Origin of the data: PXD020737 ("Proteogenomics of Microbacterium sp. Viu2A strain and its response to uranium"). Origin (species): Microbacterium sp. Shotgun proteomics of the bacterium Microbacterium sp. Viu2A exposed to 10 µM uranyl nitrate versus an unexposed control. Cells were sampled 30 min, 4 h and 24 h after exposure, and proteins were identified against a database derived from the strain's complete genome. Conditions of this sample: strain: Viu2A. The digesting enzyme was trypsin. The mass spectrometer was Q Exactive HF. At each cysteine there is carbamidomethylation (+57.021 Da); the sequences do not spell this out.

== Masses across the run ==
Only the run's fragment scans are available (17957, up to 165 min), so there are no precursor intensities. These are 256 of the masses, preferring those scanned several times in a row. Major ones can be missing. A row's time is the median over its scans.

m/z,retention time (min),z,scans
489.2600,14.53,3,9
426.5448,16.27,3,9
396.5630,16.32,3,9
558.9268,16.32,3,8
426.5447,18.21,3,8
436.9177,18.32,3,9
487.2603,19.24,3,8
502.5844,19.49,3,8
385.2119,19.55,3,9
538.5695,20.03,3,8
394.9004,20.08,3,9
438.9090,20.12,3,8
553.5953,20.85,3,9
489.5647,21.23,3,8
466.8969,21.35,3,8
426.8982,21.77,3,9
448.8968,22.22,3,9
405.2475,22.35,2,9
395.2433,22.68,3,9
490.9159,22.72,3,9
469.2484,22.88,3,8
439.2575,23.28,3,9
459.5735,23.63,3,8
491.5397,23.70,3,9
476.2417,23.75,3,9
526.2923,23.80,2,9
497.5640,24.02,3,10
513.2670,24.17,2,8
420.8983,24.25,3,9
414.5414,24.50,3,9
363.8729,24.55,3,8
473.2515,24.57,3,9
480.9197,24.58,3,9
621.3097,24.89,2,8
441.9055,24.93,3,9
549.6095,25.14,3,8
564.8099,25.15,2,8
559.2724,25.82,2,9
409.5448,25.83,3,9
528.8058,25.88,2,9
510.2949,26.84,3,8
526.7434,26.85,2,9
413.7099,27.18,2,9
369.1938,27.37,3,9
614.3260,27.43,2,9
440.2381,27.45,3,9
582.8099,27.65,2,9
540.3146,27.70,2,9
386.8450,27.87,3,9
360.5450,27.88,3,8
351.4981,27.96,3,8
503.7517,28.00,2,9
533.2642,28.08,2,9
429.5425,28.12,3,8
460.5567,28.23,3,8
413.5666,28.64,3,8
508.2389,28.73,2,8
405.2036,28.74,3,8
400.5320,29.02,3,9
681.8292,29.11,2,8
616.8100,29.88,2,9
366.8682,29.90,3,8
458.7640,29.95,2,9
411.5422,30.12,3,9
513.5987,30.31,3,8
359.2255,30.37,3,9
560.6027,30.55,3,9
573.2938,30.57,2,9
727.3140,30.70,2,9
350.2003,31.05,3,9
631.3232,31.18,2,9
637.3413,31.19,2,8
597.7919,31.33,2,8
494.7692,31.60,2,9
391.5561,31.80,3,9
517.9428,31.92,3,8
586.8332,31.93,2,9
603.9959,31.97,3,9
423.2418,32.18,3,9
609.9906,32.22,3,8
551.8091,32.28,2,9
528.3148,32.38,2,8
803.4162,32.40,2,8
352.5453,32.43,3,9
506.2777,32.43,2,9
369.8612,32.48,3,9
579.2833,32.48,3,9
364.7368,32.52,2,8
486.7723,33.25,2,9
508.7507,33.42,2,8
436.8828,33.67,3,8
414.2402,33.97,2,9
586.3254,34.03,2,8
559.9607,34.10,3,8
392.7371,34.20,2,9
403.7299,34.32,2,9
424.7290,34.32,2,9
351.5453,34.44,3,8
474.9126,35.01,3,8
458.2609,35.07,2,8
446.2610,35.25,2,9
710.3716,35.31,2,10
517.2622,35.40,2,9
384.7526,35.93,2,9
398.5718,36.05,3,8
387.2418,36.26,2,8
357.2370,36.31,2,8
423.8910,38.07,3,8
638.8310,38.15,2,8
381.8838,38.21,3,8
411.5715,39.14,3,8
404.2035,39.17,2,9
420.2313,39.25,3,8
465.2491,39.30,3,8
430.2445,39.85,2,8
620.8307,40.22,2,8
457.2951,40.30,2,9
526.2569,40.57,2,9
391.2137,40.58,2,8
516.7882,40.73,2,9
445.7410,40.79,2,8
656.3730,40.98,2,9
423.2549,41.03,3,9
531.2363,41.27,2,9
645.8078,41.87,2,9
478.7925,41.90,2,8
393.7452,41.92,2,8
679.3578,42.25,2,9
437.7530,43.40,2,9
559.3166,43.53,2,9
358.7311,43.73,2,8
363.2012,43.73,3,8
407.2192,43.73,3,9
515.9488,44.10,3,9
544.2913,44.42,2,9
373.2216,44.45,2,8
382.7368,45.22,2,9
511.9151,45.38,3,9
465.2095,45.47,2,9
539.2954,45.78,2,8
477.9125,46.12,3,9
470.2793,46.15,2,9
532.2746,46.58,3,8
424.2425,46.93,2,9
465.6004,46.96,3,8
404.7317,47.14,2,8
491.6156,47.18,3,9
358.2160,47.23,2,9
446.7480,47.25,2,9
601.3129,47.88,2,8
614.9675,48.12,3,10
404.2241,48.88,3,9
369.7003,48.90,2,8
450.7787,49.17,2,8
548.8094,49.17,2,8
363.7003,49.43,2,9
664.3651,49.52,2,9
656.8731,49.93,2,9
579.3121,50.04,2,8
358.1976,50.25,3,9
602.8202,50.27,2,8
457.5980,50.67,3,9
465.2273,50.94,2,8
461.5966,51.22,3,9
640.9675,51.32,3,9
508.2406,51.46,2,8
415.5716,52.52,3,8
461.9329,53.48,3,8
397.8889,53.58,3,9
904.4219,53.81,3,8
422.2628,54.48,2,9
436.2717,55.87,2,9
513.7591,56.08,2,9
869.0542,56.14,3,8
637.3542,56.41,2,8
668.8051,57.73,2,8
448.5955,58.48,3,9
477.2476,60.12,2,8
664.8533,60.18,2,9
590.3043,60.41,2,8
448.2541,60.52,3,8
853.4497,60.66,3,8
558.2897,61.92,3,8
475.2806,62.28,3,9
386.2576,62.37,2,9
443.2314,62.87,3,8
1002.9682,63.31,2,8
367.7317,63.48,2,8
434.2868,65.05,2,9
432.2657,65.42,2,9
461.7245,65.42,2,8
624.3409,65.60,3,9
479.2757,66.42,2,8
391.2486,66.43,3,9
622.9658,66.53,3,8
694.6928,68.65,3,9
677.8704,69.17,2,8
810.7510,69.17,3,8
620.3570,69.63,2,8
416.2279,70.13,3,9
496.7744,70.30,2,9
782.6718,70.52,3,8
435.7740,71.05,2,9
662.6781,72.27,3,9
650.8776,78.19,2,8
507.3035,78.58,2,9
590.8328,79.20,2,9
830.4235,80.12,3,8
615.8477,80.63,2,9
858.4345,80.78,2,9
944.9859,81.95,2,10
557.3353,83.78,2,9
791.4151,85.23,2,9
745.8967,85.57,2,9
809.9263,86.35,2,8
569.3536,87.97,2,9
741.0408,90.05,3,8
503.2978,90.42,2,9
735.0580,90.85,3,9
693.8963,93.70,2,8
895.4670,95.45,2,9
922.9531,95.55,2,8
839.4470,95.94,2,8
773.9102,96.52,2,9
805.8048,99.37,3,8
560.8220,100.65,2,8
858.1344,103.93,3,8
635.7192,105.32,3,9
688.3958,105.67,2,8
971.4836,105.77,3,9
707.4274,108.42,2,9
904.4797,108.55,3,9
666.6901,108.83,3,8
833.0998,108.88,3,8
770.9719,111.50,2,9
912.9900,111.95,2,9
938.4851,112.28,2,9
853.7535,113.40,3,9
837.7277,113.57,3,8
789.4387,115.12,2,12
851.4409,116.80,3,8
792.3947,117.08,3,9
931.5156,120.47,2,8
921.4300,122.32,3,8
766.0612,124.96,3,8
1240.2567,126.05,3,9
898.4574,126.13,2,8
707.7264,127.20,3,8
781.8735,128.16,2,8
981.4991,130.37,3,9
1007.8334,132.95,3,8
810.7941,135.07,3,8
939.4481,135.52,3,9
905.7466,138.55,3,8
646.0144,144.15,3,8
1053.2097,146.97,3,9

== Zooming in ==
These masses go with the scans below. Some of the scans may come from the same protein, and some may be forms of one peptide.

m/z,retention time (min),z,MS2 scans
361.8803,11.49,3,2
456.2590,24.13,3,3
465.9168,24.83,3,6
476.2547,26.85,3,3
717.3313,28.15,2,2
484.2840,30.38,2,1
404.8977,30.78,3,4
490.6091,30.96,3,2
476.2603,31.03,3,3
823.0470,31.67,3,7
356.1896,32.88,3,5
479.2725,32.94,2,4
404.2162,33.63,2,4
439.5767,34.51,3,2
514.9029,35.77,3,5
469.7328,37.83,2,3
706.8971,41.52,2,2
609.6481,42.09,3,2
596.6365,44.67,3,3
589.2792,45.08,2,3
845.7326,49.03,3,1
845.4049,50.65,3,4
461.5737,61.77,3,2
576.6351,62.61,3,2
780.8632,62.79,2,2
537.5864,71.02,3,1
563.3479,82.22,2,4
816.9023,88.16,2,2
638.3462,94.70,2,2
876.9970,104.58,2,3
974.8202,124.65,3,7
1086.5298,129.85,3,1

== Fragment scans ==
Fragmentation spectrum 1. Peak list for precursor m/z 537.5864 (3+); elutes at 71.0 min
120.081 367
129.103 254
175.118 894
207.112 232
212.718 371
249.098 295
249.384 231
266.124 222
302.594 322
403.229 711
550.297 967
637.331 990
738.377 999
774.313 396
Proposed peptides:
  QHTYDEVTSFIDR	99%
From: Ribose-5-phosphate isomerase (NMQ05_09360, A0ACD4B1J0, Microbacterium maritypicum)
Marked peaks: 738.377 y(6), 637.331 y(5), 550.297 y(4), 175.118 y(1), 403.229 y(3), 120.081 imm(F), 249.098 b(2)-NH3, 266.124 b(2)

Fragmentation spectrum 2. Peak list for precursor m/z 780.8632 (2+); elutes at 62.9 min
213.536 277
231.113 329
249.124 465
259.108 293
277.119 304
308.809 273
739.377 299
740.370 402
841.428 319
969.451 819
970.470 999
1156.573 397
Proposed peptides:
  EFESVETYAATSAR	60%
From: ROK family protein (F6W70_09005, A0AAD3X4Z5, Microbacterium maritypicum), if the peptide is right
Marked peaks: 969.451 y(9), 249.124 a(2), 277.119 b(2), 739.377 y(7), 259.108 b(2)-H2O

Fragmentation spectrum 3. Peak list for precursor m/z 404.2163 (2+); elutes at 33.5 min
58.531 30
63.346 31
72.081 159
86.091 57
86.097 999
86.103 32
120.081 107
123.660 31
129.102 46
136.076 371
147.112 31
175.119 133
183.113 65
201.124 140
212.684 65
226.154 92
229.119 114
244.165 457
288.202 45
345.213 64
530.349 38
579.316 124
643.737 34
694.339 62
Proposed peptides:
  LDSFTPK	99%
From: Peptidase M13 (F6W70_01225, A0AAD3X4Q1, Microbacterium maritypicum)
Marked peaks: 86.097 imm(L/I), 244.165 y(2), 201.124 a(2), 579.316 y(5), 229.119 b(2), 120.081 imm(F), 226.154 y(2)-H2O, 345.213 y(3), 694.339 y(6), 129.102 y(1)-H2O, 147.112 y(1)

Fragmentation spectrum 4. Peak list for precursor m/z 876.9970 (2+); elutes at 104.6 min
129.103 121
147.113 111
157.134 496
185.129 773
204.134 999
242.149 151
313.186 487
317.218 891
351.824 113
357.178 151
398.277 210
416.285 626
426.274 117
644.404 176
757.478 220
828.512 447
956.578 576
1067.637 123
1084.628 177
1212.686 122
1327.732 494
Proposed peptides:
  ALAGLDQQQALEVVLGK	99%
From: Transcription termination factor Rho (rho, A0A4Y4B8I8, Microbacterium maritypicum)
Marked peaks: 204.134 y(2), 317.218 y(3), 185.129 b(2), 416.285 y(4), 956.578 y(9), 157.134 a(2), 1327.732 y(12), 313.186 b(4), 828.512 y(8), 757.478 y(7), 398.277 y(4)-H2O, 1084.628 y(10), 644.404 y(6), 357.178 int. LDQ, 242.149 int. LAG, 1212.686 y(11), 129.103 y(1)-H2O, 426.274 b(5), 147.113 y(1)

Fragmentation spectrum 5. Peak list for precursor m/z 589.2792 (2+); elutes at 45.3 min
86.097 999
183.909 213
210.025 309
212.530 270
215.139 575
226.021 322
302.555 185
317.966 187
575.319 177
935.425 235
Proposed peptides:
  IEDNMESIAR	60%
From: Ribonucleoside-diphosphate reductase (nrdE, A0AAJ5VEI5, Microbacterium maritypicum), if the peptide is right
Marked peaks: 86.097 imm(L/I), 215.139 a(2), 935.425 y(8), 575.319 y(5)

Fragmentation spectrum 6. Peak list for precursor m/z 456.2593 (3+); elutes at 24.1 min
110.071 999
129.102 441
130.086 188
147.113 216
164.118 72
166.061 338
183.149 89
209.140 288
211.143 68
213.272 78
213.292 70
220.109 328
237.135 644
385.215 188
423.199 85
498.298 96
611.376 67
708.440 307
Proposed peptides:
  VHVADHPLITHK	99%
From: Uracil phosphoribosyltransferase (upp, A0ACD4B8R1, Microbacterium maritypicum)
Marked peaks: 110.071 imm(H), 237.135 b(2), 129.102 y(1)-H2O, 708.440 y(6), 209.140 a(2), 147.113 y(1), 130.086 y(1)-NH3, 385.215 y(3), 498.298 y(4), 183.149 int. PL-CO, 423.199 int. HVAD, 211.143 int. PL, 611.376 y(5)

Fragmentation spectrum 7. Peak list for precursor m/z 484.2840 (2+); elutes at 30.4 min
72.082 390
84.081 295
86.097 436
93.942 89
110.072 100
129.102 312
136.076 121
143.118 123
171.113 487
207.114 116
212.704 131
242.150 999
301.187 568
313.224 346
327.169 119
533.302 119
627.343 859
Proposed peptides:
  LGAVPGATPGK	90%
From: Transcriptional regulator (F6W70_02555, A0AAD3X316, Microbacterium maritypicum)
Marked peaks: 242.150 b(3), 627.343 y(7), 301.187 y(3), 171.113 b(2), 86.097 imm(L/I), 72.082 imm(V), 129.102 y(1)-H2O, 84.081 imm(K-NH3), 143.118 a(2), 327.169 int. PGAT

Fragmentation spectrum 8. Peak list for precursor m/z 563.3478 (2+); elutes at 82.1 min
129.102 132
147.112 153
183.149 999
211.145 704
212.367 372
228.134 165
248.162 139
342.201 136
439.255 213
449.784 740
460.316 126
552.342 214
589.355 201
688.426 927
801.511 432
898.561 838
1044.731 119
Proposed peptides:
  AGVPLVEIVTK	99%
From: Aspartyl/glutamyl-tRNA(Asn/Gln) amidotransferase subunit B (gatB, A0A4Y4B2E5, Microbacterium maritypicum)
Marked peaks: 183.149 int. PL-CO, 688.426 y(6), 898.561 y(8), 449.784 y(8) 2+, 211.145 int. PL, 801.511 y(7), 552.342 int. PLVEI, 439.255 int. PLVE, 589.355 y(5), 228.134 b(3), 147.112 y(1), 248.162 y(2), 342.201 int. LVE, 129.102 y(1)-H2O, 460.316 y(4)

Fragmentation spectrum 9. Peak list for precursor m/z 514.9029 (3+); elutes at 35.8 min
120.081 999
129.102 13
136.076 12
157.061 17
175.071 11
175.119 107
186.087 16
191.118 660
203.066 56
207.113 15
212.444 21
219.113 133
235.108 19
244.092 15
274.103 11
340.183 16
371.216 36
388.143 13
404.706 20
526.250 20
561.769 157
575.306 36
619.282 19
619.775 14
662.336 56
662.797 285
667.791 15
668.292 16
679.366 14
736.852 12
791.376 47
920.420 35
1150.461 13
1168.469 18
Proposed peptides:
  AFSDANEESGFGRR	99%
From: Cytochrome bc1 complex Rieske iron-sulfur subunit (F6W70_10195, A0AAD3X840, Microbacterium maritypicum)
Marked peaks: 120.081 imm(F), 191.118 a(2), 662.797 y(12) 2+, 561.769 y(10) 2+, 219.113 b(2), 175.119 y(1), 203.066 int. SD, 662.336 y(6)-NH3, 791.376 y(7)-NH3, 371.216 y(3)-NH3, 575.306 y(5)-NH3, 920.420 y(8)-NH3, 404.706 y(7) 2+, 526.250 y(9) 2+, 235.108 int. FS, 619.282 y(11) 2+, 340.183 y(6) 2+, 186.087 int. AN, 244.092 int. NE, 207.113 int. FS-CO, 679.366 y(6), 388.143 int. SDAN, 175.071 int. SD-CO, 274.103 int. SDA

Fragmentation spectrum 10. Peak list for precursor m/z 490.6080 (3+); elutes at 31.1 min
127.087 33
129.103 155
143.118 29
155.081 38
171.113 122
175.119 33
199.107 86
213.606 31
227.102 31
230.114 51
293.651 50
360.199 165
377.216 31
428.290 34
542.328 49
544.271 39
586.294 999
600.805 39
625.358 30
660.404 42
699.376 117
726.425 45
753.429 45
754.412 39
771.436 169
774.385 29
Proposed peptides:
  KVTVNTQIPEQGR	99%
From: Hemagglutinin (PWF71_10790, A0AAJ5SJY6, Microbacterium maritypicum)
Marked peaks: 586.294 y(5), 771.436 b(7), 360.199 y(3), 699.376 y(6), 199.107 int. PE-CO, 230.114 int. TQ, 293.651 y(5) 2+, 542.328 b(5), 753.429 b(7)-H2O, 754.412 b(7)-NH3, 428.290 b(4), 175.119 y(1), 227.102 int. PE, 377.216 b(7)-H2O 2+

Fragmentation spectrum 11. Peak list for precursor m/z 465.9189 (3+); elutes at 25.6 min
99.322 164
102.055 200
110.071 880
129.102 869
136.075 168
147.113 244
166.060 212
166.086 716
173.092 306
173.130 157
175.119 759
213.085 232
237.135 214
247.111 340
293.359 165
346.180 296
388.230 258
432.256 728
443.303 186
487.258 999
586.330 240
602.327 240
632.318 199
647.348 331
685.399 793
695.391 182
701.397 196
Proposed peptides: no peptide assigned

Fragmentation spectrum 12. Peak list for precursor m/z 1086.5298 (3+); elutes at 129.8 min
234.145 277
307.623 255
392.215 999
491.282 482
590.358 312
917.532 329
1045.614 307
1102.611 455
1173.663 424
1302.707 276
Proposed peptides:
  TADAGDYTLGQELTVDGTFEAGQLVDVVGTSK	90%
From: Large ribosomal subunit protein uL3 (rplC, A0AAJ5V914, Microbacterium maritypicum)
Marked peaks: 392.215 y(4), 491.282 y(5), 1102.611 y(11), 917.532 y(9), 590.358 y(6), 234.145 y(2)

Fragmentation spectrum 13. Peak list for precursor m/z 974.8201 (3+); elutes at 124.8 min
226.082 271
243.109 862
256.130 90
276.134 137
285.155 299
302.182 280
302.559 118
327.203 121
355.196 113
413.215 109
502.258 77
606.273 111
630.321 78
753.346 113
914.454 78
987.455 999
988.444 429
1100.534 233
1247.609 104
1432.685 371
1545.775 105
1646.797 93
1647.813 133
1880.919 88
Proposed peptides:
  AVNQPSAVFQSFTIGQFLPHFSGEEGK	90%
From: ABC transporter substrate-binding protein (F6W70_05415, A0AAD3ZZA7, Microbacterium maritypicum)
Marked peaks: 987.455 y(9), 243.109 int. NQ, 1432.685 y(13), 285.155 b(3), 1100.534 y(10), 276.134 int. FQ, 1647.813 y(15) M+1, 753.346 y(7), 355.196 int. PSAV, 606.273 y(6), 413.215 b(4), 1545.775 y(14), 1247.609 y(11), 1646.797 y(15), 256.130 int. PSA, 1880.919 y(17), 630.321 int. PSAVFQ

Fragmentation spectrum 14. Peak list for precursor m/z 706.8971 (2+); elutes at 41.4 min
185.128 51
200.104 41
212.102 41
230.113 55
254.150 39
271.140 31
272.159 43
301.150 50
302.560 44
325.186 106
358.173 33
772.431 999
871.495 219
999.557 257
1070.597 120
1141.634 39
Proposed peptides:
  LASAAQVPATQVTR	90%
From: Histidinol dehydrogenase (hisD, A0AAD3X611, Microbacterium maritypicum)
Marked peaks: 772.431 y(7), 999.557 y(9), 871.495 y(8), 1070.597 y(10), 325.186 b(4)-H2O, 230.113 int. TQ, 185.128 b(2), 301.150 int. ATQ, 272.159 b(3), 200.104 int. AQ, 212.102 int. TQ-H2O, 254.150 b(3)-H2O, 1141.634 y(11), 358.173 int. SAAQ, 271.140 int. AAQ

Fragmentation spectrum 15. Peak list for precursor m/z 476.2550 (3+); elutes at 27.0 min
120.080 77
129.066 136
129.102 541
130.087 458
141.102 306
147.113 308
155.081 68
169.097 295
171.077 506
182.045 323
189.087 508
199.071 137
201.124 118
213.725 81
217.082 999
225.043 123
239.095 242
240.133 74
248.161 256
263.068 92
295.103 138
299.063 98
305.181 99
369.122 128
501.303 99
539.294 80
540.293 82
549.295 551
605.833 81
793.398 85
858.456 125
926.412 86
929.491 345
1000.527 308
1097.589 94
Proposed peptides:
  TDLPAAYRPHGTK	99%
From: Hemagglutinin (PWF71_10790, A0AAJ5SJY6, Microbacterium maritypicum)
Marked peaks: 217.082 b(2), 549.295 y(10) 2+, 129.102 y(1)-H2O, 189.087 a(2), 130.087 y(1)-NH3, 929.491 y(8), 147.113 y(1), 1000.527 y(9), 141.102 int. PA-CO, 169.097 int. PA, 248.161 y(2), 199.071 b(2)-H2O, 858.456 y(7), 305.181 y(3), 1097.589 y(10), 540.293 y(10)-H2O 2+, 605.833 y(11) 2+, 539.294 y(5), 240.133 int. PAA

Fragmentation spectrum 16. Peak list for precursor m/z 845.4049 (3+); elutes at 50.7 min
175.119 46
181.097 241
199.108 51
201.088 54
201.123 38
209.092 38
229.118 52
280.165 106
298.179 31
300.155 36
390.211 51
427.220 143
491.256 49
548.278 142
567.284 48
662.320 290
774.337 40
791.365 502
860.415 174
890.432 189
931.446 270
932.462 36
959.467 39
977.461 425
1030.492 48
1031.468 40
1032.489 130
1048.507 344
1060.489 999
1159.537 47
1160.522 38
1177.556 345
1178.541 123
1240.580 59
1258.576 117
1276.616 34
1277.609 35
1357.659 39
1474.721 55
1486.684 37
Proposed peptides:
  STGERDTIAEPTVEASVENGTTNR	99%
From: Xaa-Pro aminopeptidase (F6W70_05575, A0AAD3ZZT5, Microbacterium maritypicum)
Marked peaks: 1060.489 b(10), 791.365 y(7), 977.461 y(9), 1177.556 y(11), 1048.507 y(10), 662.320 y(6), 931.446 b(9), 181.097 int. PT-H2O, 890.432 y(8), 860.415 b(8), 427.220 int. EPTV, 548.278 y(5), 1032.489 a(10), 1258.576 b(12), 1240.580 b(12)-H2O, 1474.721 y(14), 201.088 int. AE, 229.118 int. VE, 390.211 y(3), 199.108 int. PT, 491.256 y(4), 1030.492 y(10)-H2O, 1159.537 y(11)-H2O, 175.119 y(1), 1031.468 y(10)-NH3, 774.337 y(7)-NH3, 959.467 y(9)-H2O, 1357.659 b(13), 201.123 int. TV, 1160.522 y(11)-NH3, 1486.684 b(14), 300.155 int. VEA, 1277.609 y(12) M+1, 1276.616 y(12)

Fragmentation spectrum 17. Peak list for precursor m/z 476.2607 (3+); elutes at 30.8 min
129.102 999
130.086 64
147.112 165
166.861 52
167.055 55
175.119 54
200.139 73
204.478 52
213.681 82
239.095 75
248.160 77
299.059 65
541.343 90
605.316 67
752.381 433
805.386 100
Proposed peptides: no reliable match

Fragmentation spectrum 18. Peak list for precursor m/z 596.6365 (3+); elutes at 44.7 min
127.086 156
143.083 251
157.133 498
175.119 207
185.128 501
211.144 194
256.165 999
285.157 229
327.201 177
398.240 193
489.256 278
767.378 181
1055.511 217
Proposed peptides:
  AAIAALTGPQDEAEKM[Oxidation]R	90%
From: Aminotransferase (F6W70_03125, A0AAD3ZZ84, Microbacterium maritypicum)
Marked peaks: 256.165 b(3), 185.128 int. AI, 157.133 int. AI-CO, 143.083 b(2), 1055.511 y(9)-CH4SO, 175.119 y(1), 398.240 b(5), 327.201 b(4)

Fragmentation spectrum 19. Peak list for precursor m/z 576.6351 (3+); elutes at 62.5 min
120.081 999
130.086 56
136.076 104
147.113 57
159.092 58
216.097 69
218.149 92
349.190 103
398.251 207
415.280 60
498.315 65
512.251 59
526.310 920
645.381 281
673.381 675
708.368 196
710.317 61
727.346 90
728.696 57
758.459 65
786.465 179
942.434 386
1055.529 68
Proposed peptides:
  RIQQFLSQNTYMAK	99%
From: F0F1 ATP synthase subunit beta (atpD, A0ACD4B2A3, Microbacterium maritypicum)
Marked peaks: 120.081 imm(F), 526.310 b(4), 673.381 b(5), 942.434 y(8), 645.381 a(5), 398.251 b(3), 786.465 b(6), 136.076 imm(Y), 349.190 y(3), 218.149 y(2), 727.346 y(6), 216.097 int. SQ, 1055.529 y(9), 498.315 a(4), 710.317 y(6)-NH3, 512.251 y(4), 147.113 y(1), 130.086 y(1)-NH3

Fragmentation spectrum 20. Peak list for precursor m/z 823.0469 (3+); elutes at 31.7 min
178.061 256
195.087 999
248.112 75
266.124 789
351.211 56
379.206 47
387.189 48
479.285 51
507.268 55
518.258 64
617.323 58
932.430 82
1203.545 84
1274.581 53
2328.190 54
Proposed peptides:
  GHAIGAPGHEEHAAAEAEDVNQEK	90%
From: F0F1 ATP synthase subunit alpha (atpA, A0ACD4B1R8, Microbacterium maritypicum)
Marked peaks: 195.087 b(2), 266.124 b(3), 1203.545 y(11), 932.430 y(8), 248.112 b(3)-H2O, 518.258 y(4), 617.323 y(5), 351.211 a(4), 507.268 b(6), 1274.581 y(12), 387.189 y(3)-NH3, 379.206 b(4)

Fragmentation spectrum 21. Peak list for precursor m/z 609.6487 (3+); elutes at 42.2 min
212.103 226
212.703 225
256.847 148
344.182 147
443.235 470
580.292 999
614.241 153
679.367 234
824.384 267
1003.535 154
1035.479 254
Proposed peptides:
  SSTGHGSPLPNLVHGGPGR	90%
From: Phenylacetic acid degradation bifunctional protein PaaZ (paaZ, A0AAD3X1Q4, Microbacterium maritypicum)
Marked peaks: 580.292 y(6), 443.235 y(5), 824.384 b(9), 1035.479 b(11), 679.367 y(7), 212.103 int. PN, 1003.535 y(10), 614.241 b(7)

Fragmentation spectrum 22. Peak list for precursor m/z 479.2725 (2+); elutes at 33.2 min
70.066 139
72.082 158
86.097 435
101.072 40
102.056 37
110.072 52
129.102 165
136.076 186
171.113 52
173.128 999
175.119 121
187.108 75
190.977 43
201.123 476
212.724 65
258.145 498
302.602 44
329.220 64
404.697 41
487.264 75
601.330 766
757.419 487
Proposed peptides:
  TVGVPVTER	99%
From: Uroporphyrinogen-III synthase (NMQ05_16295, A0ACD4B4N8, Microbacterium maritypicum)
Marked peaks: 173.128 a(2), 601.330 y(5), 258.145 b(3), 757.419 y(7), 201.123 b(2), 72.082 imm(V), 70.066 imm(P), 175.119 y(1), 102.056 imm(E)

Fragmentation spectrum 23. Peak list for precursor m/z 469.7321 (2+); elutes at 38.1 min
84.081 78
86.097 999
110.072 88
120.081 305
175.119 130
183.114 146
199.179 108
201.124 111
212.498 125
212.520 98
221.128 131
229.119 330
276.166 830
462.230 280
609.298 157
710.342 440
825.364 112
Proposed peptides:
  LDTFADTR	99%
From: Peptidase M13 (F6W70_01225, A0AAD3X4Q1, Microbacterium maritypicum)
Marked peaks: 86.097 imm(L/I), 276.166 y(2), 710.342 y(6), 229.119 b(2), 120.081 imm(F), 462.230 y(4), 609.298 y(5), 175.119 y(1), 825.364 y(7), 201.124 a(2)

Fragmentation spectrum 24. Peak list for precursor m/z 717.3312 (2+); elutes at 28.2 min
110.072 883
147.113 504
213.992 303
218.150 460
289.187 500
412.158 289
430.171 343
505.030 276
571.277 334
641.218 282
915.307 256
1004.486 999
Proposed peptides:
  EYHSEGDDIVAAK	90%
From: Triosephosphate isomerase (tpiA, A0AAD3X5J3, Microbacterium maritypicum)
Marked peaks: 1004.486 y(10), 110.072 imm(H), 147.113 y(1), 289.187 y(3), 218.150 y(2), 430.171 b(3), 571.277 y(11) 2+, 412.158 b(3)-H2O, 915.307 b(8)-H2O

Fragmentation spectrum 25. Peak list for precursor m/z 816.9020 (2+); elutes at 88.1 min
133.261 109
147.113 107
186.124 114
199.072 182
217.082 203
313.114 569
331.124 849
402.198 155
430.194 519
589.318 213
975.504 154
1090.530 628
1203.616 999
Proposed peptides:
  DTNVLDDATVAELEK	99%
From: F0F1 ATP synthase subunit alpha (atpA, A0ACD4B1R8, Microbacterium maritypicum)
Marked peaks: 1203.616 y(11), 331.124 b(3), 1090.530 y(10), 313.114 b(3)-H2O, 430.194 b(4), 589.318 y(5), 217.082 b(2), 199.072 b(2)-H2O, 402.198 a(4), 975.504 y(9), 147.113 y(1)

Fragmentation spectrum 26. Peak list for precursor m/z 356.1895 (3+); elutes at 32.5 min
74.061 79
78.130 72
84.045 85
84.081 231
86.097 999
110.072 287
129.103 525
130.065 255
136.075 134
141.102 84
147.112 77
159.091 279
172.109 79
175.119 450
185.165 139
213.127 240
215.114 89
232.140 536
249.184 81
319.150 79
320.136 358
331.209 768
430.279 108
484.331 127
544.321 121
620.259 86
Proposed peptides:
  QAHWNVVGR	99%
From: DNA starvation/stationary phase protection protein (F6W70_05315, A0AAD3X3Y5, Microbacterium maritypicum)
Marked peaks: 331.209 y(3), 232.140 y(2), 175.119 y(1), 320.136 b(3)-NH3, 110.072 imm(H), 159.091 imm(W), 544.321 y(5), 430.279 y(4), 215.114 y(2)-NH3, 620.259 b(5)-NH3, 84.045 imm(Q-NH3), 319.150 b(5) 2+, 172.109 a(2)

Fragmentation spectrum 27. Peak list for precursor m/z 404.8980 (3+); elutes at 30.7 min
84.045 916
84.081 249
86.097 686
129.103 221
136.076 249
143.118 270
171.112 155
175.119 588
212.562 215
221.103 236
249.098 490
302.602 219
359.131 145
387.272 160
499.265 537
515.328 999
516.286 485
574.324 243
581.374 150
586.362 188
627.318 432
Proposed peptides:
  RINDQAGALVR	99%
From: 2-oxoisovalerate dehydrogenase subunit alpha (MLI01_12640, A0A4Y4B6F8, Microbacterium maritypicum)
Marked peaks: 515.328 y(5), 84.045 imm(Q-NH3), 86.097 imm(L/I), 175.119 y(1), 499.265 b(4), 627.318 b(5), 586.362 y(6), 387.272 y(3)

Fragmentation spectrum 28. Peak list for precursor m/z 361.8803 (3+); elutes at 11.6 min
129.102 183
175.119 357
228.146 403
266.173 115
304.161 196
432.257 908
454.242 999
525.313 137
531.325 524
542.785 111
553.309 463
Proposed peptides:
  RAPEVVKER	99%
From: SPOR domain-containing protein (NMQ05_08305, A0ACD4BAZ1, Microbacterium maritypicum)
Marked peaks: 454.242 b(4), 432.257 y(3), 531.325 y(4), 553.309 b(5), 228.146 b(2), 175.119 y(1), 304.161 y(2), 525.313 a(5)

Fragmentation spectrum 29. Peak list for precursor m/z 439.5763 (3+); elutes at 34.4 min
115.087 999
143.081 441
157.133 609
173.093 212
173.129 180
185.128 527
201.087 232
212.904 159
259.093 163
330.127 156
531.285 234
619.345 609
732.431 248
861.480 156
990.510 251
Proposed peptides:
  AALAEELSTQRK	99%
From: Cell division ATP-binding protein FtsE (ftsE, A0A4Y4B7T2, Microbacterium maritypicum)
Marked peaks: 115.087 a(2), 619.345 y(5), 157.133 int. AL-CO, 185.128 int. AL, 143.081 b(2), 990.510 y(8), 732.431 y(6), 531.285 y(9) 2+, 201.087 int. AE, 173.093 int. AE-CO, 259.093 int. EE, 861.480 y(7), 330.127 int. AEE

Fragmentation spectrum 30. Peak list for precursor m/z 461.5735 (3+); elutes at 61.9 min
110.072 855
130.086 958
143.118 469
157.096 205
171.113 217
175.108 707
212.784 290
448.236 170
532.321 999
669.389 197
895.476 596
Proposed peptides:
  TTGLDPEHPLFR	90%
From: Mannitol-1-phosphate 5-dehydrogenase (mtlD, A0A4Y4B8U3, Microbacterium maritypicum)
Marked peaks: 532.321 y(4), 110.072 imm(H), 175.108 a(2), 895.476 y(7), 143.118 int. GL-CO, 171.113 int. GL, 669.389 y(5), 448.236 y(7) 2+

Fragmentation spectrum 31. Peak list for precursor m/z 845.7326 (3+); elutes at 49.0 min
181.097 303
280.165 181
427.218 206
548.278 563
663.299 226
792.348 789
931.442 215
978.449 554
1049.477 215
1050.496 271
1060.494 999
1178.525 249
Relative to scan 16, this peptide measures about 0.98 Da heavier. The peaks in common include scan 16's b(9), b(10) and y(5). Moved by the same mass: that scan's y(6) to 663.299, y(7) to 792.348, y(9) to 978.449, y(10) to 1049.477, y(11) to 1178.525.
Proposed peptides:
  STGERDTIAEPTVEASVEN[Deamidated]GTTNR	90%
From: Xaa-Pro aminopeptidase (F6W70_05575, A0AAD3ZZT5, Microbacterium maritypicum)
Marked peaks: 1060.494 b(10), 792.348 y(7), 548.278 y(5), 978.449 y(9), 1178.525 y(11), 663.299 y(6), 931.442 b(9), 1049.477 y(10), 427.218 int. EPTV

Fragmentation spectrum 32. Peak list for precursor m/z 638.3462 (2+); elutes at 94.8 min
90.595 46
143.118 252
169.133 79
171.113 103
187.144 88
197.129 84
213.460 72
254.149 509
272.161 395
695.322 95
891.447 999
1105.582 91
Proposed peptides:
  GITLPVYWGNR	90%
From: Ferrochelatase (NMQ05_09365, A0ACD4B174, Microbacterium maritypicum)
Marked peaks: 891.447 y(7), 254.149 b(3)-H2O, 272.161 b(3), 143.118 a(2), 171.113 b(2), 695.322 y(5), 1105.582 y(9), 197.129 int. PV, 169.133 int. PV-CO

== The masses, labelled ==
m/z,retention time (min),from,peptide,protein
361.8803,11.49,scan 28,RAPEVVKER,SPOR domain-containing protein (A0ACD4BAZ1)
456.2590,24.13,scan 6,VHVADHPLITHK,upp
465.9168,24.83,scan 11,unknown,-
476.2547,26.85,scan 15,TDLPAAYRPHGTK,Hemagglutinin (A0AAJ5SJY6)
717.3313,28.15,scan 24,EYHSEGDDIVAAK,tpiA
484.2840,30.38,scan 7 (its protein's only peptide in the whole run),LGAVPGATPGK,Transcriptional regulator (A0AAD3X316) (rests on one peptide)
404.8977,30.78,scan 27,RINDQAGALVR,2-oxoisovalerate dehydrogenase subunit alpha (A0A4Y4B6F8)
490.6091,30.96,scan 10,KVTVNTQIPEQGR,Hemagglutinin (A0AAJ5SJY6)
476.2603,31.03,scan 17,unknown,-
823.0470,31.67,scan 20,GHAIGAPGHEEHAAAEAEDVNQEK,atpA
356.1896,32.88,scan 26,QAHWNVVGR,DNA starvation/stationary phase protection protein (A0AAD3X3Y5)
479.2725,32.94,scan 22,TVGVPVTER,Uroporphyrinogen-III synthase (A0ACD4B4N8)
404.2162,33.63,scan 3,LDSFTPK,Peptidase M13 (A0AAD3X4Q1)
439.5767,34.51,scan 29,AALAEELSTQRK,ftsE
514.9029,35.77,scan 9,AFSDANEESGFGRR,Cytochrome bc1 complex Rieske iron-sulfur subunit (A0AAD3X840)
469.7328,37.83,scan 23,LDTFADTR,Peptidase M13 (A0AAD3X4Q1)
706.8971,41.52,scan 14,LASAAQVPATQVTR,hisD
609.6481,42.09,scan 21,SSTGHGSPLPNLVHGGPGR,paaZ
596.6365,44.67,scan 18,AAIAALTGPQDEAEKM[Oxidation]R,Aminotransferase (A0AAD3ZZ84)
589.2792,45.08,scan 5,IEDNMESIAR (uncertain),"nrdE, if the peptide is right"
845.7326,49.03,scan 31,STGERDTIAEPTVEASVEN[Deamidated]GTTNR,Xaa-Pro aminopeptidase (A0AAD3ZZT5)
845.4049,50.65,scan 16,STGERDTIAEPTVEASVENGTTNR,Xaa-Pro aminopeptidase (A0AAD3ZZT5)
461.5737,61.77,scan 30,TTGLDPEHPLFR,mtlD
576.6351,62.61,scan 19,RIQQFLSQNTYMAK,atpD
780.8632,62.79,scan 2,EFESVETYAATSAR (uncertain),"ROK family protein (A0AAD3X4Z5), if the peptide is right"
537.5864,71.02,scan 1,QHTYDEVTSFIDR,Ribose-5-phosphate isomerase (A0ACD4B1J0)
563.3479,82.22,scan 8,AGVPLVEIVTK,gatB
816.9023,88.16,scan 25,DTNVLDDATVAELEK,atpA
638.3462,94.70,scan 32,GITLPVYWGNR,Ferrochelatase (A0ACD4B174)
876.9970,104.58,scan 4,ALAGLDQQQALEVVLGK,rho
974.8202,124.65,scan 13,AVNQPSAVFQSFTIGQFLPHFSGEEGK,ABC transporter substrate-binding protein (A0AAD3ZZA7)
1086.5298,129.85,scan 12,TADAGDYTLGQELTVDGTFEAGQLVDVVGTSK,rplC

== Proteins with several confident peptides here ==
- Scans 3 and 23: 2 peptides of Peptidase M13 (F6W70_01225, A0AAD3X4Q1, Microbacterium maritypicum). These scans cover residues 164-171 and 385-391 of its 654 residues.
- Scans 10 and 15: 2 peptides of Hemagglutinin (PWF71_10790, A0AAJ5SJY6, Microbacterium maritypicum). These scans cover residues 445-457 and 604-616 of its 938 residues.
- Scans 20 and 25: 2 peptides of F0F1 ATP synthase subunit alpha (atpA, A0ACD4B1R8, Microbacterium maritypicum). These scans cover residues 488-502 and 516-539 of its 546 residues.